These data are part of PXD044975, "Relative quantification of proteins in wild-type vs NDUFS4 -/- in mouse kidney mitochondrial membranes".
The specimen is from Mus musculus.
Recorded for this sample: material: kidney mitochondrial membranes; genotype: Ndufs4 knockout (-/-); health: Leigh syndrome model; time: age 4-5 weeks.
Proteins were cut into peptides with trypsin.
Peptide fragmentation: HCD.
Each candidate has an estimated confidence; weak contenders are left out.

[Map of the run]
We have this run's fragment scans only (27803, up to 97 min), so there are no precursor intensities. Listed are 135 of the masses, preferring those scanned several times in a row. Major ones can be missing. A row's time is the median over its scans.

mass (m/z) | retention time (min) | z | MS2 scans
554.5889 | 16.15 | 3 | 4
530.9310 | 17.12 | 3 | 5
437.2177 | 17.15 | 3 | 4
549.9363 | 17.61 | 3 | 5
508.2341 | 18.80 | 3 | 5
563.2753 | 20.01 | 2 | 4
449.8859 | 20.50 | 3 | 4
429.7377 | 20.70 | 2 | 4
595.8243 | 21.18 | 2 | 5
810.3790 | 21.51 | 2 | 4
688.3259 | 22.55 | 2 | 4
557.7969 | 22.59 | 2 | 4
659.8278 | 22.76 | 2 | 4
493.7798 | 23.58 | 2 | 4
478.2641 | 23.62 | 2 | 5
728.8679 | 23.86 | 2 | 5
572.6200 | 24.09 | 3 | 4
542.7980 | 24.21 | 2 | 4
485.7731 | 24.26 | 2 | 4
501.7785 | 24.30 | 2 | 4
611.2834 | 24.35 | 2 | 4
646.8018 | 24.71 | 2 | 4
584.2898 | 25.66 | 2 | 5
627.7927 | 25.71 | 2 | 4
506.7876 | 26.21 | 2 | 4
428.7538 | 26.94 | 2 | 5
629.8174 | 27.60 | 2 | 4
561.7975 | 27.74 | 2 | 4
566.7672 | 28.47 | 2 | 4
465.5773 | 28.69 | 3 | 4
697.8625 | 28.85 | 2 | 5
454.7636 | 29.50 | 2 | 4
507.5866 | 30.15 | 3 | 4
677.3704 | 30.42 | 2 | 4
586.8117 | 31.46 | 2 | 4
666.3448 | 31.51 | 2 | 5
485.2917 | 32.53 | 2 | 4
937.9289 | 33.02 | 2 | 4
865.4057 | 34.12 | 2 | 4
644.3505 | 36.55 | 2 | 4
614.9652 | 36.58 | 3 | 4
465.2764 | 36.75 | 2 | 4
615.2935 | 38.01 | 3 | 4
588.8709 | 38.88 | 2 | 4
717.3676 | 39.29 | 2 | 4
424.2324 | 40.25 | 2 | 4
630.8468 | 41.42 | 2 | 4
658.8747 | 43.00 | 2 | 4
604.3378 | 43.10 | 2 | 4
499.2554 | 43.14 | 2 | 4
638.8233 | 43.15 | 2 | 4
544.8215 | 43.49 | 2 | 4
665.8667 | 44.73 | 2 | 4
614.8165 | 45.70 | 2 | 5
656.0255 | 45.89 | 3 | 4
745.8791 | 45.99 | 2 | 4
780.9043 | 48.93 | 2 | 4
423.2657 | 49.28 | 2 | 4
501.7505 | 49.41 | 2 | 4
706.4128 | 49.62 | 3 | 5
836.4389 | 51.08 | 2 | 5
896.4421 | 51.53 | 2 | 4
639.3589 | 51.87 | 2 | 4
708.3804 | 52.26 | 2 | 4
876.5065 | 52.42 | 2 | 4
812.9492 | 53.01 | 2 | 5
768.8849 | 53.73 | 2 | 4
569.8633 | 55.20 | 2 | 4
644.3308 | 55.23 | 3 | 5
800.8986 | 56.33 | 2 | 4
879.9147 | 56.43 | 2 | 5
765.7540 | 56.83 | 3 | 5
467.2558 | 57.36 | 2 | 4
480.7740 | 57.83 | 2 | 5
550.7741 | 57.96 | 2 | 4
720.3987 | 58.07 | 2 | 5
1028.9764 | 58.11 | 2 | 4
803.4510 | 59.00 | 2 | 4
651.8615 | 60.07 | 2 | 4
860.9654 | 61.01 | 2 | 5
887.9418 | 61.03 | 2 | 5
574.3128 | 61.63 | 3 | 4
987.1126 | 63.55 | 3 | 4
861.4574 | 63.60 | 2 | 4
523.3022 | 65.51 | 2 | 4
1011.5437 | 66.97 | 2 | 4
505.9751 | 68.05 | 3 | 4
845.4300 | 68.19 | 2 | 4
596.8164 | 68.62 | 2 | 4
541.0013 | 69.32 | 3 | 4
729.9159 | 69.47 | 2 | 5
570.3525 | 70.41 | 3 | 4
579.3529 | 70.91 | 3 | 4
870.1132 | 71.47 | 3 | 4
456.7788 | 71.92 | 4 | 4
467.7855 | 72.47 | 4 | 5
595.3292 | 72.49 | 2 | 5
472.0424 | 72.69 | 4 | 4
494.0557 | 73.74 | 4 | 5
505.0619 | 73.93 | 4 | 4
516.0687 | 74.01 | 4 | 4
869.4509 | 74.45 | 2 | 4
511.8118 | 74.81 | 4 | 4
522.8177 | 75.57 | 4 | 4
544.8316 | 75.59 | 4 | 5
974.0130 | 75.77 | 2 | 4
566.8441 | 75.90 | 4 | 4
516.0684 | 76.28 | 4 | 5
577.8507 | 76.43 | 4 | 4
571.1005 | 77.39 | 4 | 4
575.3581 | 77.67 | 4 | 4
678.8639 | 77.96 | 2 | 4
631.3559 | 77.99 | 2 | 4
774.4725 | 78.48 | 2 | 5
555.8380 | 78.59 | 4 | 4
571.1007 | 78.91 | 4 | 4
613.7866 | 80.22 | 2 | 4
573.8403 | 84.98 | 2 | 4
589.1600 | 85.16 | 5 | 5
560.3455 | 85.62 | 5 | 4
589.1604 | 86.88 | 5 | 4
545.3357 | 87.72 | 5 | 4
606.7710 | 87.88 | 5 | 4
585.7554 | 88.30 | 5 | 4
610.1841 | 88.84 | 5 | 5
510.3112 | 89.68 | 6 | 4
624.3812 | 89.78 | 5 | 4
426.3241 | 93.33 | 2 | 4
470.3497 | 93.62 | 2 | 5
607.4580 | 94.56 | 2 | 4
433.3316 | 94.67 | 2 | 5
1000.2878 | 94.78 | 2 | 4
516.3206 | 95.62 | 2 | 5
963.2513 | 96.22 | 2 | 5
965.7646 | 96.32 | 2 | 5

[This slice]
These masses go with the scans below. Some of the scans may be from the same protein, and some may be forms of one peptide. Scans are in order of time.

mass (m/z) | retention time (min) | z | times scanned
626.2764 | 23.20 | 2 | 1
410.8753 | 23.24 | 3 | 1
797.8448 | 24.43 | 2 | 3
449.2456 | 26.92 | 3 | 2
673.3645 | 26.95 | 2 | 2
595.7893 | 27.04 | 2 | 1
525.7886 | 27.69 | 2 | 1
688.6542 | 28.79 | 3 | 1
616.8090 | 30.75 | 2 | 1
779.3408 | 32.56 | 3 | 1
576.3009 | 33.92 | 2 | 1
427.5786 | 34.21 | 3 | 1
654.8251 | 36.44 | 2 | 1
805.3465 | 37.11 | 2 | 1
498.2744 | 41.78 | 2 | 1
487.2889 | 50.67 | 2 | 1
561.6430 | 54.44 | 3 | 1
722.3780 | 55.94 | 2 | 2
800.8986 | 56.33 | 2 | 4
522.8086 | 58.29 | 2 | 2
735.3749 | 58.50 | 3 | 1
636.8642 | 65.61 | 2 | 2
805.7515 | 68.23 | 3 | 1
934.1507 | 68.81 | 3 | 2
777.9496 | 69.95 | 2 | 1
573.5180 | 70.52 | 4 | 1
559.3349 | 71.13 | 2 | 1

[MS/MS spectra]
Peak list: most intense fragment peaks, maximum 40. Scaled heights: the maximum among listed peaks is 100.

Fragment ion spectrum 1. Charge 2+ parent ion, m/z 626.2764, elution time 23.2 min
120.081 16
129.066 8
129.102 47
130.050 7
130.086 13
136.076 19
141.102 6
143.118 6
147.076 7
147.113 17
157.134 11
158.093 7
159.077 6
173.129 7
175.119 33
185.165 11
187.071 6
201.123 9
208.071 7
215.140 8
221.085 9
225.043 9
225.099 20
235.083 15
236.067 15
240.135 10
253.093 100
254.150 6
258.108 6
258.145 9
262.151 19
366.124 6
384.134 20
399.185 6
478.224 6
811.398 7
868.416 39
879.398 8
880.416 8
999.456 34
Best hit: DHMGSFVSESR
How sure: 99%
Source protein: Mitochondrial potassium channel ATP-binding subunit (Abcb8, Q9CXJ4)
Peak assignments: 175.119 is y1, 262.151 is y2, 478.224 is y4, 811.398 is y7, 868.416 is y8, 999.456 is y9, 253.093 is b2, 384.134 is b3, 158.093 is y1-NH3, 235.083 is b2-H2O, 366.124 is b3-H2O, 225.099 is a2, 120.081 is immonium F

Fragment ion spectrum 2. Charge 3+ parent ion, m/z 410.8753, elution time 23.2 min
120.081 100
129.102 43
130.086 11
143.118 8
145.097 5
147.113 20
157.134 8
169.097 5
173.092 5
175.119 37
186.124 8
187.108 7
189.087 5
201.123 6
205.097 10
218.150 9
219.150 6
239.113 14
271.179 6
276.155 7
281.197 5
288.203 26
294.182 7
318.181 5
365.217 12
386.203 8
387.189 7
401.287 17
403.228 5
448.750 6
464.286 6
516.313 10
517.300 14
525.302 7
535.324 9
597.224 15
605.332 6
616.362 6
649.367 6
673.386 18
Best hit: THGGEDVAVFAK
How sure: 99%
Source protein: Alkaline phosphatase, tissue-nonspecific isozyme (Alpl, P09242)
Peak assignments: 147.113 is y1, 218.150 is y2, 365.217 is y3, 464.286 is y4, 535.324 is y5, 239.113 is b2, 597.224 is b6, 129.102 is y1-H2O, 130.086 is y1-NH3, 201.123 is y2-NH3, 318.181 is AVF internal, 120.081 is immonium F

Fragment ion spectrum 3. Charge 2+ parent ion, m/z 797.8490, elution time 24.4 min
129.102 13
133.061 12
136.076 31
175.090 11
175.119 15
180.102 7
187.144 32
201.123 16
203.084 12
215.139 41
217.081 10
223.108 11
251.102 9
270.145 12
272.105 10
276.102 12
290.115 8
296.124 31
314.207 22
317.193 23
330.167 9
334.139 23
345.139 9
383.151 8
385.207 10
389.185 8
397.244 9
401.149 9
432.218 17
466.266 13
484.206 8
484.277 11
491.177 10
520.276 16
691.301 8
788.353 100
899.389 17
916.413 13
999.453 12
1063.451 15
Best hit: MASELM[+15.9949]QPSGDDAAR
How sure: 99%
Source protein: Delta(3,5)-Delta(2,4)-dienoyl-CoA isomerase, mitochondrial (Ech1, O35459)
Peak assignments: 175.119 is y1, 317.193 is y3, 432.218 is y4, 691.301 is y7, 788.353 is y8, 916.413 is y9, 1063.451 is y10, 203.084 is b2, 290.115 is b3, 899.389 is y9-NH3, 999.453 is y10-CH4SO, 272.105 is b3-H2O, 401.149 is b4-H2O, 175.090 is a2, 330.167 is SEL internal, 389.185 is LM[+15.9949]Q internal

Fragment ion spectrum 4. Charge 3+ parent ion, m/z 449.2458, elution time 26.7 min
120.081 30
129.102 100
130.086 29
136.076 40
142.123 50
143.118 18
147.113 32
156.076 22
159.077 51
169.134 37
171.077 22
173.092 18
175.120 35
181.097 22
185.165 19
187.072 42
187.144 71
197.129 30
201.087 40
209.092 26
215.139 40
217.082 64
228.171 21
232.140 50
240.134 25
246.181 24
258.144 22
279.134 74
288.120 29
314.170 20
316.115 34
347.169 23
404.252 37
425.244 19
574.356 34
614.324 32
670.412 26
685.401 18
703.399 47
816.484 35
Best hit: ITDAELEAVKEK
How sure: 99%
Source protein: Solute carrier family 12 member 1 (Slc12a1, P55014)
Peak assignments: 147.113 is y1, 404.252 is y3, 574.356 is y5, 703.399 is y6, 816.484 is y7, 215.139 is b2, 129.102 is y1-H2O, 130.086 is y1-NH3, 258.144 is y2-H2O, 197.129 is b2-H2O, 187.144 is a2, 288.120 is TDA internal, 314.170 is AEL internal, 316.115 is DAE internal

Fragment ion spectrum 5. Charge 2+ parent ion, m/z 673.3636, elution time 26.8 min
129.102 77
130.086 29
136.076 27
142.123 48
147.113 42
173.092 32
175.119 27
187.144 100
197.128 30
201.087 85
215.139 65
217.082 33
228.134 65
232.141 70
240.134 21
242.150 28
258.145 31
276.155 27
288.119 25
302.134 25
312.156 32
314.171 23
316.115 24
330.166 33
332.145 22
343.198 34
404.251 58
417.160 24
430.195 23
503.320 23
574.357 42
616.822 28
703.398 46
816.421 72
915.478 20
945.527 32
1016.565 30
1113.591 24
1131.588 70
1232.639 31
The same neutral mass as scan 4, at another charge and at about the same time. The peaks in common include scan 4's b2, y1, y3, y5 and y6.
Best hit: ITDAELEAVKEK
How sure: 99%
Source protein: Solute carrier family 12 member 1 (Slc12a1, P55014)
Peak assignments: 147.113 is y1, 276.155 is y2, 404.251 is y3, 503.320 is y4, 574.357 is y5, 703.398 is y6, 945.527 is y8, 1016.565 is y9, 1131.588 is y10, 1232.639 is y11, 616.822 is y11²⁺, 215.139 is b2, 330.166 is b3, 129.102 is y1-H2O, 130.086 is y1-NH3, 258.145 is y2-H2O, 343.198 is y6-H2O²⁺, 197.128 is b2-H2O, 312.156 is b3-H2O, 187.144 is a2, 173.092 is AE-CO internal, 201.087 is AE internal, 217.082 is TD internal, 288.119 is TDA internal, 314.171 is AEL internal, 316.115 is DAE internal, 417.160 is TDAE internal

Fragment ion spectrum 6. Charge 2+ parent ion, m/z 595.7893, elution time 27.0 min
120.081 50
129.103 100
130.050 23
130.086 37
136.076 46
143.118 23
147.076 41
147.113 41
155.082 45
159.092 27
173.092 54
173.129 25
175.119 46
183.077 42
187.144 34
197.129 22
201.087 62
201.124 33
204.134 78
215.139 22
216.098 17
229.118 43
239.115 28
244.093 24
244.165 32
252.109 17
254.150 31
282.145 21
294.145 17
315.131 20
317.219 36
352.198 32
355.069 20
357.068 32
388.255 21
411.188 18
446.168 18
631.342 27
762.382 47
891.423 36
Best hit: EAVEMDQAIGK
How sure: 99%
Source protein: Alkaline phosphatase, tissue-nonspecific isozyme (Alpl, P09242)
Peak assignments: 147.113 is y1, 204.134 is y2, 317.219 is y3, 388.255 is y4, 631.342 is y6, 762.382 is y7, 891.423 is y8, 201.087 is b2, 129.103 is y1-H2O, 130.086 is y1-NH3, 183.077 is b2-H2O, 282.145 is b3-H2O, 411.188 is b4-H2O, 173.092 is a2, 315.131 is DQA internal, 446.168 is MDQA internal

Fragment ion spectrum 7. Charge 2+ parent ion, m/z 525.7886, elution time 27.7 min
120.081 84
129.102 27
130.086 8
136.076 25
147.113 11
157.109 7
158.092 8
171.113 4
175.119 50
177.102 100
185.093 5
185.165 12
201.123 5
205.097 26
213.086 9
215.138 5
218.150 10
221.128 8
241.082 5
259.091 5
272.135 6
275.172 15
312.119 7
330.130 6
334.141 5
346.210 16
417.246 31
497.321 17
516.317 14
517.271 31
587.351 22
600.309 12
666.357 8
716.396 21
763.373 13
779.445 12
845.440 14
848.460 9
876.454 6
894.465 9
Best hit: RDLSQYIR
How sure: 99%
Source protein: Lysozyme C-2 (Lyz2, P08905) (or a close relative)
Peak assignments: 175.119 is y1, 666.357 is y5, 779.445 is y6, 894.465 is y7, 272.135 is b2, 600.309 is b5, 763.373 is b6, 876.454 is b7, 157.109 is y1-H2O, 158.092 is y1-NH3, 848.460 is a7, 517.271 is precursor-NH3²⁺, 136.076 is immonium Y

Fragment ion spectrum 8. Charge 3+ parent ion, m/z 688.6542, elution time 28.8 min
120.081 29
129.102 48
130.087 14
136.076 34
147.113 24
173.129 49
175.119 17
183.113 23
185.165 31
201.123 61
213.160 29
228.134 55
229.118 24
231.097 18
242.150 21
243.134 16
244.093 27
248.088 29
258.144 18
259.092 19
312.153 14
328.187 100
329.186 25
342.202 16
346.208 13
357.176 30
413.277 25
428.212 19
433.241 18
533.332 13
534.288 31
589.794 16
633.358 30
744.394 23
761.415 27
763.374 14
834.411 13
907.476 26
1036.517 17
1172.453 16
Best hit: EEVSDHNYESIQVTSAQK
How sure: 90%
Source protein: Delta(3,5)-Delta(2,4)-dienoyl-CoA isomerase, mitochondrial (Ech1, O35459)
Peak assignments: 147.113 is y1, 346.208 is y3, 433.241 is y4, 534.288 is y5, 633.358 is y6, 761.415 is y7, 259.092 is b2, 129.102 is y1-H2O, 130.087 is y1-NH3, 258.144 is y2-NH3, 329.186 is y3-NH3, 744.394 is y7-NH3, 1172.453 is b10-H2O, 231.097 is a2, 136.076 is immonium Y

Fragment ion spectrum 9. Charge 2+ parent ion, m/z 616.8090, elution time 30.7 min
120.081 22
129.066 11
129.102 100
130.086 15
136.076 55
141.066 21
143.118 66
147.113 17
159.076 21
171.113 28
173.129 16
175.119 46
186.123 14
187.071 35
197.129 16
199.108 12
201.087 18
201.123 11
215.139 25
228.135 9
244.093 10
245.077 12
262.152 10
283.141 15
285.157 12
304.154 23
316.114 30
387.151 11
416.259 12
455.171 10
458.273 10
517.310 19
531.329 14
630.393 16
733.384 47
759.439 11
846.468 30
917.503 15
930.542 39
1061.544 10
Best hit: ADEALDSGLVSR
How sure: 99%
Source protein: Delta(3,5)-Delta(2,4)-dienoyl-CoA isomerase, mitochondrial (Ech1, O35459)
Peak assignments: 175.119 is y1, 262.152 is y2, 531.329 is y5, 733.384 is y7, 846.468 is y8, 917.503 is y9, 187.071 is b2, 316.114 is b3, 387.151 is b4, 159.076 is a2

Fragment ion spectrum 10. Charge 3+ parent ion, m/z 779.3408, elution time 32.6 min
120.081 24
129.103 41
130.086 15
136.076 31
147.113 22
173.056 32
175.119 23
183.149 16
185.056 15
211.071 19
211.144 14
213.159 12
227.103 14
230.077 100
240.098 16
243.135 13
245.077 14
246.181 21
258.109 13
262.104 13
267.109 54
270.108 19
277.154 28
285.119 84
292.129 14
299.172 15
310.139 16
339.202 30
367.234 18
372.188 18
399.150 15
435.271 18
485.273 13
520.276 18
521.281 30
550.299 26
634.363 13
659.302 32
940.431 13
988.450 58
Best hit: GDGMPGDEQAENKEEDMTGVVK
How sure: 90%
Source protein: Solute carrier family 12 member 1 (Slc12a1, P55014)
Peak assignments: 147.113 is y1, 246.181 is y2, 634.363 is y6, 988.450 is y18²⁺, 173.056 is b2, 230.077 is b3, 129.103 is y1-H2O, 130.086 is y1-NH3, 270.108 is PGD internal, 372.188 is ENK internal, 399.150 is PGDE internal

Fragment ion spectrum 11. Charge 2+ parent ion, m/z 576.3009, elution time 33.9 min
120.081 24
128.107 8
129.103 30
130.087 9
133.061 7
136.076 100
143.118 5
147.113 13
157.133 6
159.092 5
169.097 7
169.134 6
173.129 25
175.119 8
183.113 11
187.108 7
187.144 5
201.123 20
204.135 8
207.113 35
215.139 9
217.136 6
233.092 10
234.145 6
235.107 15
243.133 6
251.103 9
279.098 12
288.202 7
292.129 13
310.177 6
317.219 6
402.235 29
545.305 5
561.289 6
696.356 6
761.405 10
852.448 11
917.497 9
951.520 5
Best hit: YAGVTVDELGK
How sure: 99%
Source protein: Phosphatidylethanolamine-binding protein 1 (Pebp1, P70296)
Peak assignments: 147.113 is y1, 204.135 is y2, 317.219 is y3, 561.289 is y5, 761.405 is y7, 917.497 is y9, 235.107 is b2, 292.129 is b3, 129.103 is y1-H2O, 130.087 is y1-NH3, 187.108 is y2-NH3, 207.113 is a2, 173.129 is VT-CO internal, 183.113 is VT-H2O internal, 201.123 is VT internal, 215.139 is EL-CO internal, 243.133 is EL internal, 136.076 is immonium Y

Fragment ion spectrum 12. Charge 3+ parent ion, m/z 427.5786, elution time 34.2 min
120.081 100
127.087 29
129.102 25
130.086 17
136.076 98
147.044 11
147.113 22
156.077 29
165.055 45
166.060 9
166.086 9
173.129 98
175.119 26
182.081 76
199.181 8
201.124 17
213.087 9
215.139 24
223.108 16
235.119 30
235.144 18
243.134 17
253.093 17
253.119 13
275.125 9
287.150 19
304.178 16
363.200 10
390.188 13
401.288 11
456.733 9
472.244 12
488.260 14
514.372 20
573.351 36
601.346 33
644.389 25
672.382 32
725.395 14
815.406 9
Best hit: SLLEIHEQLAK
How sure: 55%
Source protein: Solute carrier family 12 member 1 (Slc12a1, P55014), if the peptide is right
Peak assignments: 147.113 is y1, 725.395 is y6, 363.200 is y6²⁺, 201.124 is b2, 129.102 is y1-H2O, 130.086 is y1-NH3, 173.129 is a2

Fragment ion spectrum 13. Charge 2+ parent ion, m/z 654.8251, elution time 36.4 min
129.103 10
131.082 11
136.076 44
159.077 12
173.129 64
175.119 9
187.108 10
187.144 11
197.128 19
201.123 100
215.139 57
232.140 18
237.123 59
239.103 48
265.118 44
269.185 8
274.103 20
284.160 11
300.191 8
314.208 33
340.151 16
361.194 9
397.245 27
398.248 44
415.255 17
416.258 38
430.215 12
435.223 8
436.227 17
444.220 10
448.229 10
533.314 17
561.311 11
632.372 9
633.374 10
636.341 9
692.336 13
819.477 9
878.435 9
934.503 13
Best hit: ELSTSVTFPDGR
How sure: 90%
Source protein: Cytochrome P450 4A10 (Cyp4a10, O88833)
Peak assignments: 175.119 is y1, 232.140 is y2, 444.220 is y4, 692.336 is y6, 878.435 is y8, 215.139 is a2

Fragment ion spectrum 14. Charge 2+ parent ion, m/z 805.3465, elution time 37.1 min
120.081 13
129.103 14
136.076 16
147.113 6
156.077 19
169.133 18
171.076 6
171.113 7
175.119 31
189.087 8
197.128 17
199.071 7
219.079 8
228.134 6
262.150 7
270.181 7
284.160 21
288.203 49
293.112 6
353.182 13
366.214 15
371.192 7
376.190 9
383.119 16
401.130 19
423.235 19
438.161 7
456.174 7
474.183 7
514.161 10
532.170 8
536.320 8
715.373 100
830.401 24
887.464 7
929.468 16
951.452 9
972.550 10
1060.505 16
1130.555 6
Best hit: ESDSMMVDPTNDIR
How sure: 90%
Source protein: Solute carrier family 12 member 1 (Slc12a1, P55014)
Peak assignments: 175.119 is y1, 288.203 is y2, 715.373 is y6, 830.401 is y7, 929.468 is y8, 1060.505 is y9, 199.071 is b2-H2O, 401.130 is b4-H2O, 532.170 is b5-H2O, 189.087 is a2, 219.079 is SM internal

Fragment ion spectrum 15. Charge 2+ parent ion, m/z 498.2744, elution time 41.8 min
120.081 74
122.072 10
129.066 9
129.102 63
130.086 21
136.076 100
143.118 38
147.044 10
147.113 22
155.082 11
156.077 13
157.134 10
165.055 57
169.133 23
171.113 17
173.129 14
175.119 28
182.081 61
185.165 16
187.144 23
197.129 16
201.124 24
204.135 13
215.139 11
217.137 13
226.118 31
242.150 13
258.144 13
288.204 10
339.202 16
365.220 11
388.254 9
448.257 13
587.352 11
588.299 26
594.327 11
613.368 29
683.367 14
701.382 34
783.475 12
Best hit: KGSISDLLY
How sure: 80%
Source protein: Solute carrier family 12 member 1 (Slc12a1, P55014), if the peptide is right
Peak assignments: 182.081 is y1, 588.299 is b6, 701.382 is b7, 683.367 is b7-H2O, 258.144 is GSI internal, 136.076 is immonium Y

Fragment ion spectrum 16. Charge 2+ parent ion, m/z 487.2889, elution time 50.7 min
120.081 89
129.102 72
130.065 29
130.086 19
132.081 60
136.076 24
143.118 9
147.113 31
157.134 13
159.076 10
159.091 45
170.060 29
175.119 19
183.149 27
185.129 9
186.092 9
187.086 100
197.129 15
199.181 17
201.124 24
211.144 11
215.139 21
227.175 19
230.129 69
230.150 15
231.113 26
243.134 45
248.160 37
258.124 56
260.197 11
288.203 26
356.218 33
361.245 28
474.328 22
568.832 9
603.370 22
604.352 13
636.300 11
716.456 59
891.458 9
Best hit: AWLEILTK
How sure: 99%
Source protein: Solute carrier family 12 member 1 (Slc12a1, P55014)
Peak assignments: 147.113 is y1, 248.160 is y2, 361.245 is y3, 474.328 is y4, 603.370 is y5, 716.456 is y6, 258.124 is b2, 129.102 is y1-H2O, 130.086 is y1-NH3, 230.150 is y2-H2O, 230.129 is a2, 356.218 is LEI internal, 159.091 is immonium W

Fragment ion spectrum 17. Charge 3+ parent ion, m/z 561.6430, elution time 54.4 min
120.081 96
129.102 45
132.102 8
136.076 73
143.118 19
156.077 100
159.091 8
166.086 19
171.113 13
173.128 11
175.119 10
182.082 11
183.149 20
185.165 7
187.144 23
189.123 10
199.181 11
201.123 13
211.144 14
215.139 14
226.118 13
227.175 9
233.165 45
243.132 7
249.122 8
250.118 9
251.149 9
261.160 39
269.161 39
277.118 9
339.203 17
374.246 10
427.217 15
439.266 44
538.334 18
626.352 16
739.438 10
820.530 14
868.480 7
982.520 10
Best hit: KAPLSELENYVGIIH
How sure: 99%
Source protein: Solute carrier family 12 member 1 (Slc12a1, P55014)
Peak assignments: 156.077 is y1, 269.161 is y2, 439.266 is y4, 538.334 is y5, 626.352 is b6, 739.438 is b7, 868.480 is b8, 982.520 is b9, 251.149 is y2-H2O, 427.217 is PLSE internal, 136.076 is immonium Y

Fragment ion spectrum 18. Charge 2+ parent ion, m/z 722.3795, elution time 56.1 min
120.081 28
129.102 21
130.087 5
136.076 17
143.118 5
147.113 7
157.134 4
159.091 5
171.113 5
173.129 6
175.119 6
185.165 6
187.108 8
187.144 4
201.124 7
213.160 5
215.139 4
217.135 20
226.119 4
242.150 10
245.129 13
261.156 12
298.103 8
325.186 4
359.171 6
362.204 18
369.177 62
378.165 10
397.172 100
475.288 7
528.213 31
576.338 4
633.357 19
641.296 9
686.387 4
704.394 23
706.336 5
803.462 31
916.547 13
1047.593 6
Best hit: [-17.0265]-QADVMIVAGTLTNK
How sure: 99%
Source protein: NADH dehydrogenase [ubiquinone] iron-sulfur protein 7, mitochondrial (Ndufs7, Q9DC70)
Peak assignments: 147.113 is y1, 261.156 is y2, 362.204 is y3, 475.288 is y4, 576.338 is y5, 633.357 is y6, 704.394 is y7, 803.462 is y8, 916.547 is y9, 1047.593 is y10, 298.103 is b3, 397.172 is b4, 528.213 is b5, 641.296 is b6, 129.102 is y1-H2O, 130.087 is y1-NH3, 686.387 is y7-H2O, 369.177 is a4, 143.118 is VA-CO internal, 171.113 is VA internal, 185.165 is IV-CO internal, 187.144 is TL-CO internal, 213.160 is IV internal, 215.139 is TL internal

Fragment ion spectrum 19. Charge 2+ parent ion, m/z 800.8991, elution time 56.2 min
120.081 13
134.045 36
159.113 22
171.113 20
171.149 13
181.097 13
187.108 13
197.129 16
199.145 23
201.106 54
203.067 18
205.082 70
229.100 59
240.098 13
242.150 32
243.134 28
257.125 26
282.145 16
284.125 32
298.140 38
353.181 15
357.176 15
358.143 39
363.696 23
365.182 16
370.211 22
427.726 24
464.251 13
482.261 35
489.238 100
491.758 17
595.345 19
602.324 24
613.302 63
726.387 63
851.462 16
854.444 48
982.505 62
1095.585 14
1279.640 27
Best hit: none found

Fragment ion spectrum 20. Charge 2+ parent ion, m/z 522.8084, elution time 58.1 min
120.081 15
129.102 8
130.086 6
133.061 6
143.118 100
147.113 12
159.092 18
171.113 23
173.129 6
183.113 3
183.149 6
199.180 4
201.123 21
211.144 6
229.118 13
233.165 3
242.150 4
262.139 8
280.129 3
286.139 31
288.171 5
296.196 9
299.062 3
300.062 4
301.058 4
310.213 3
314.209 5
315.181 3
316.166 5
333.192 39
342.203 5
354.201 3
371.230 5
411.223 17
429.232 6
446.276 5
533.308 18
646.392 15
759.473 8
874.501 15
Best hit: GLDLISIWK
How sure: 99%
Source protein: Alkaline phosphatase, tissue-nonspecific isozyme (Alpl, P09242)
Peak assignments: 147.113 is y1, 333.192 is y2, 446.276 is y3, 533.308 is y4, 646.392 is y5, 759.473 is y6, 874.501 is y7, 171.113 is b2, 286.139 is b3, 129.102 is y1-H2O, 130.086 is y1-NH3, 315.181 is y2-H2O, 316.166 is y2-NH3, 143.118 is a2, 173.129 is IS-CO internal, 183.113 is IS-H2O internal, 201.123 is IS internal, 229.118 is LD internal, 296.196 is LIS-H2O internal, 314.209 is LIS internal, 342.203 is LDL internal, 429.232 is DLIS internal, 159.092 is immonium W

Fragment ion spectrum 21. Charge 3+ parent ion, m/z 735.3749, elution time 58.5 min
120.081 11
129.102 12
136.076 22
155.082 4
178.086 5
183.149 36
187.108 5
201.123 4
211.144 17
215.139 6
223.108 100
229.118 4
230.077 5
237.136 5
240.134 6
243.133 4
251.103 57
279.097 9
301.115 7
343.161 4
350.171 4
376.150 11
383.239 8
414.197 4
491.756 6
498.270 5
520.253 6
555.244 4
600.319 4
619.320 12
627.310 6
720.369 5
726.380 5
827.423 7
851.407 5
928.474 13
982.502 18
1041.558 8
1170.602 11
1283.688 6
Best hit: SYVSALDNALELTTVEDHVK
How sure: 99%
Source protein: Solute carrier family 12 member 1 (Slc12a1, P55014)
Peak assignments: 383.239 is y3, 498.270 is y4, 627.310 is y5, 726.380 is y6, 827.423 is y7, 928.474 is y8, 1041.558 is y9, 1170.602 is y10, 1283.688 is y11, 251.103 is b2, 350.171 is b3, 129.102 is y1-H2O, 223.108 is a2, 187.108 is VS internal, 201.123 is TV internal, 215.139 is LT internal, 229.118 is LD internal, 230.077 is DN internal, 237.136 is HV internal, 243.133 is LE internal, 301.115 is DNA internal, 343.161 is LDN internal, 414.197 is ALDN internal, 136.076 is immonium Y

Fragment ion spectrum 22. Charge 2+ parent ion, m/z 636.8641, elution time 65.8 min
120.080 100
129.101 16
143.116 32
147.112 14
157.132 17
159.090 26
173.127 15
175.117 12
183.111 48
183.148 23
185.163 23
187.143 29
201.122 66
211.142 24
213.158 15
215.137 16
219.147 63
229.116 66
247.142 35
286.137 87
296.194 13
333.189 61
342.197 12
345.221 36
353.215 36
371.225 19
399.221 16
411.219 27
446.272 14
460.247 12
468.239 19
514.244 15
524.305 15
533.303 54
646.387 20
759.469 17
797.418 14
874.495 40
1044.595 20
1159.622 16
Compared with scan 20, the neutral mass is about 228.11 Da heavier. Shared peaks include scan 20's y1, y2, y3, y4, y5, y6 and y7. Shifted by that mass: that scan's b2 to 399.221 (b4 here), b3 to 514.244 (b5 here).
Best hit: LDGLDLISIWK
How sure: 99%
Source protein: Alkaline phosphatase, tissue-nonspecific isozyme (Alpl, P09242)
Peak assignments: 147.112 is y1, 333.189 is y2, 446.272 is y3, 533.303 is y4, 646.387 is y5, 759.469 is y6, 874.495 is y7, 1044.595 is y9, 1159.622 is y10, 229.116 is b2, 286.137 is b3, 399.221 is b4, 514.244 is b5, 129.101 is y1-H2O, 201.122 is a2, 371.225 is a4, 342.197 is LDL internal, 159.090 is immonium W

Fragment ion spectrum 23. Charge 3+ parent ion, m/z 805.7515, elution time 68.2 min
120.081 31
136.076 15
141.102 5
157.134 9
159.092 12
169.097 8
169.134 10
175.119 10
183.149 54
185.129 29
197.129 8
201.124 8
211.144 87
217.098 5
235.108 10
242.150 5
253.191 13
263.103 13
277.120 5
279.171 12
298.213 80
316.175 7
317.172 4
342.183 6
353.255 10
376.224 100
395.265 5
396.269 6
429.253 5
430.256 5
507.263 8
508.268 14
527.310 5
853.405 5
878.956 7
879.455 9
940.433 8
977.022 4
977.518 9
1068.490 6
Best hit: FDISPVLQVQDELEKLEQER
How sure: 60%
Source protein: Solute carrier family 12 member 1 (Slc12a1, P55014), if the peptide is right
Peak assignments: 175.119 is y1, 878.956 is y14²⁺, 977.022 is y16²⁺, 263.103 is b2, 235.108 is a2, 120.081 is immonium F, 879.455 is y14²⁺ isotope, 977.518 is y16²⁺ isotope

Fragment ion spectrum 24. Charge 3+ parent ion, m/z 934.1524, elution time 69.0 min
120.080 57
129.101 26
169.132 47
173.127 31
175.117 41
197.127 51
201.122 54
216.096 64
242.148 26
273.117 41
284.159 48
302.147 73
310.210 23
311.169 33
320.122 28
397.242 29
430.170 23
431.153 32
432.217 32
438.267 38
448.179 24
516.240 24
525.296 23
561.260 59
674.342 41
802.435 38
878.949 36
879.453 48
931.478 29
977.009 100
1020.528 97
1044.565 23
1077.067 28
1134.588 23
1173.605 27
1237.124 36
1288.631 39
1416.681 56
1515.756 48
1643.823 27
Best hit: ISQGFDISPVLQVQDELEKLEQER
How sure: 99%
Source protein: Solute carrier family 12 member 1 (Slc12a1, P55014)
Peak assignments: 175.117 is y1, 432.217 is y3, 561.260 is y4, 674.342 is y5, 802.435 is y6, 931.478 is y7, 1044.565 is y8, 1173.605 is y9, 1288.631 is y10, 1416.681 is y11, 1515.756 is y12, 1643.823 is y13, 878.949 is y14²⁺, 977.009 is y16²⁺, 1020.528 is y17²⁺, 1077.067 is y18²⁺, 1134.588 is y19²⁺, 201.122 is b2, 311.169 is b3-H2O, 516.240 is b5-NH3, 173.127 is a2, 169.132 is PV-CO internal, 197.127 is PV internal, 216.096 is SQ internal, 242.148 is LQ internal, 273.117 is SQG internal, 284.159 is SPV internal, 310.210 is PVL internal, 320.122 is GFD internal, 397.242 is ISPV internal, 438.267 is PVLQ internal, 448.179 is QGFD internal, 120.080 is immonium F, 879.453 is y14²⁺ isotope

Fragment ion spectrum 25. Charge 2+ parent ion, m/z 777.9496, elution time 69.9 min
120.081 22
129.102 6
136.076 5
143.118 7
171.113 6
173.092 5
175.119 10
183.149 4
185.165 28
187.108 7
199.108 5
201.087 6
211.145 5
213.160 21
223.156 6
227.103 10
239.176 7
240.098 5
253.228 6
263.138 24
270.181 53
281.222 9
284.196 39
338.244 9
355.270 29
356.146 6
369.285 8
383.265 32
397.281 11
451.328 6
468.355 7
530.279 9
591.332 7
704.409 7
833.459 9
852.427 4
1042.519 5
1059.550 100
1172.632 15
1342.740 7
Best hit: VLGLLPEEITAMLR
How sure: 99%
Source protein: Myosin-14 (Myh14, Q6URW6)
Peak assignments: 175.119 is y1, 591.332 is y5, 704.409 is y6, 833.459 is y7, 1059.550 is y9, 530.279 is y9²⁺, 1172.632 is y10, 1342.740 is y12, 213.160 is b2, 270.181 is b3, 383.265 is b4, 1042.519 is y9-NH3, 185.165 is a2, 355.270 is a4, 143.118 is LG-CO internal, 171.113 is LG internal, 173.092 is TA internal, 183.149 is LP-CO internal, 199.108 is PE-CO internal, 211.145 is LP internal, 227.103 is PE internal, 284.196 is LGL internal, 356.146 is PEE internal, 397.281 is LGLL internal

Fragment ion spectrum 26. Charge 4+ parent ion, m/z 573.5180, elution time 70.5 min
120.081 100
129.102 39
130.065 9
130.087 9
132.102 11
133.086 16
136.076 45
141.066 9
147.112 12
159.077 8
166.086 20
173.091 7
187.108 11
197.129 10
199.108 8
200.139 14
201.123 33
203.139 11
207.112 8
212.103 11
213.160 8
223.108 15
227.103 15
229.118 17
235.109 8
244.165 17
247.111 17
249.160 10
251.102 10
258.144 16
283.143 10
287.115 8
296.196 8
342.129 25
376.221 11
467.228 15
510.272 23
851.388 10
Best hit: no peptide assigned

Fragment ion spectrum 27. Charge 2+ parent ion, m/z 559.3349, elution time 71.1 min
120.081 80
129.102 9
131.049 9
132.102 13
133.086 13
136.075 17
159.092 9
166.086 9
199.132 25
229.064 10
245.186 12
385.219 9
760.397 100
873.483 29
Best hit: RLDFLDILL
How sure: 99%
Source protein: Cytochrome P450 4A10 (Cyp4a10, O88833) (or a close relative)
Peak assignments: 132.102 is y1, 245.186 is y2, 385.219 is b3, 760.397 is b6, 873.483 is b7, 120.081 is immonium F

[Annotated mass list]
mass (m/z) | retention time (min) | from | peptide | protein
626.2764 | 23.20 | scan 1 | DHMGSFVSESR | Abcb8
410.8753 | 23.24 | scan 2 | THGGEDVAVFAK | Alpl
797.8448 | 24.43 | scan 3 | MASELM[+15.9949]QPSGDDAAR | Ech1
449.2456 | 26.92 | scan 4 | ITDAELEAVKEK | Slc12a1
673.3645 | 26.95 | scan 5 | ITDAELEAVKEK | Slc12a1
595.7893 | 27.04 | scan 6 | EAVEMDQAIGK | Alpl
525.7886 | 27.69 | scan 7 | RDLSQYIR | Lyz2 (or a close relative)
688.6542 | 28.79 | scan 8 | EEVSDHNYESIQVTSAQK | Ech1
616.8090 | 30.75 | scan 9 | ADEALDSGLVSR | Ech1
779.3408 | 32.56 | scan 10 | GDGMPGDEQAENKEEDMTGVVK | Slc12a1
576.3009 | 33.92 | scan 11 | YAGVTVDELGK | Pebp1
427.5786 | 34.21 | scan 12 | SLLEIHEQLAK (uncertain) | Slc12a1, if the peptide is right
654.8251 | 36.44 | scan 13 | ELSTSVTFPDGR | Cyp4a10
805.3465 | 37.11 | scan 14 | ESDSMMVDPTNDIR | Slc12a1
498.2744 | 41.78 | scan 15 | KGSISDLLY (uncertain) | Slc12a1, if the peptide is right
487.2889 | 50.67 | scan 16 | AWLEILTK | Slc12a1
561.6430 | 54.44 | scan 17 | KAPLSELENYVGIIH | Slc12a1
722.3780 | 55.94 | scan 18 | [-17.0265]-QADVMIVAGTLTNK | Ndufs7
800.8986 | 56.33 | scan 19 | not assigned | -
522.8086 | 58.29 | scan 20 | GLDLISIWK | Alpl
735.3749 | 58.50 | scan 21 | SYVSALDNALELTTVEDHVK | Slc12a1
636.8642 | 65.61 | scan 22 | LDGLDLISIWK | Alpl
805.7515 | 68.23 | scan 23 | FDISPVLQVQDELEKLEQER (uncertain) | Slc12a1, if the peptide is right
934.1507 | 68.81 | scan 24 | ISQGFDISPVLQVQDELEKLEQER | Slc12a1
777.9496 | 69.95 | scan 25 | VLGLLPEEITAMLR | Myh14
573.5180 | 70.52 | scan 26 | not assigned | -
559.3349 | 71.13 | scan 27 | RLDFLDILL | Cyp4a10 (or a close relative)

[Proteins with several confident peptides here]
- Scans 2, 6, 20 and 22: 4 peptides of Alkaline phosphatase, tissue-nonspecific isozyme (Alpl, P09242). These scans cover residues 247-257, 351-361 and 453-464 of its 524 residues.
- Scans 3, 8 and 9: 3 peptides of Delta(3,5)-Delta(2,4)-dienoyl-CoA isomerase, mitochondrial (Ech1, O35459). These scans cover residues 47-64, 122-136 and 233-244 of its 327 residues.
- Scans 4, 5, 10, 14, 16, 17, 21 and 24: 7 peptides of Solute carrier family 12 member 1 (Slc12a1, P55014). These scans cover residues 151-172, 285-298, 655-674, 783-797, 811-834, 1017-1028 and 1068-1075 of its 1095 residues. Scans 12, 15 and 23 may belong here too.
- Scans 13 and 27: 2 peptides of Cytochrome P450 4A10 (Cyp4a10, O88833). These scans cover residues 287-295 and 391-402 of its 509 residues. 1 of the peptides could also come from a close relative.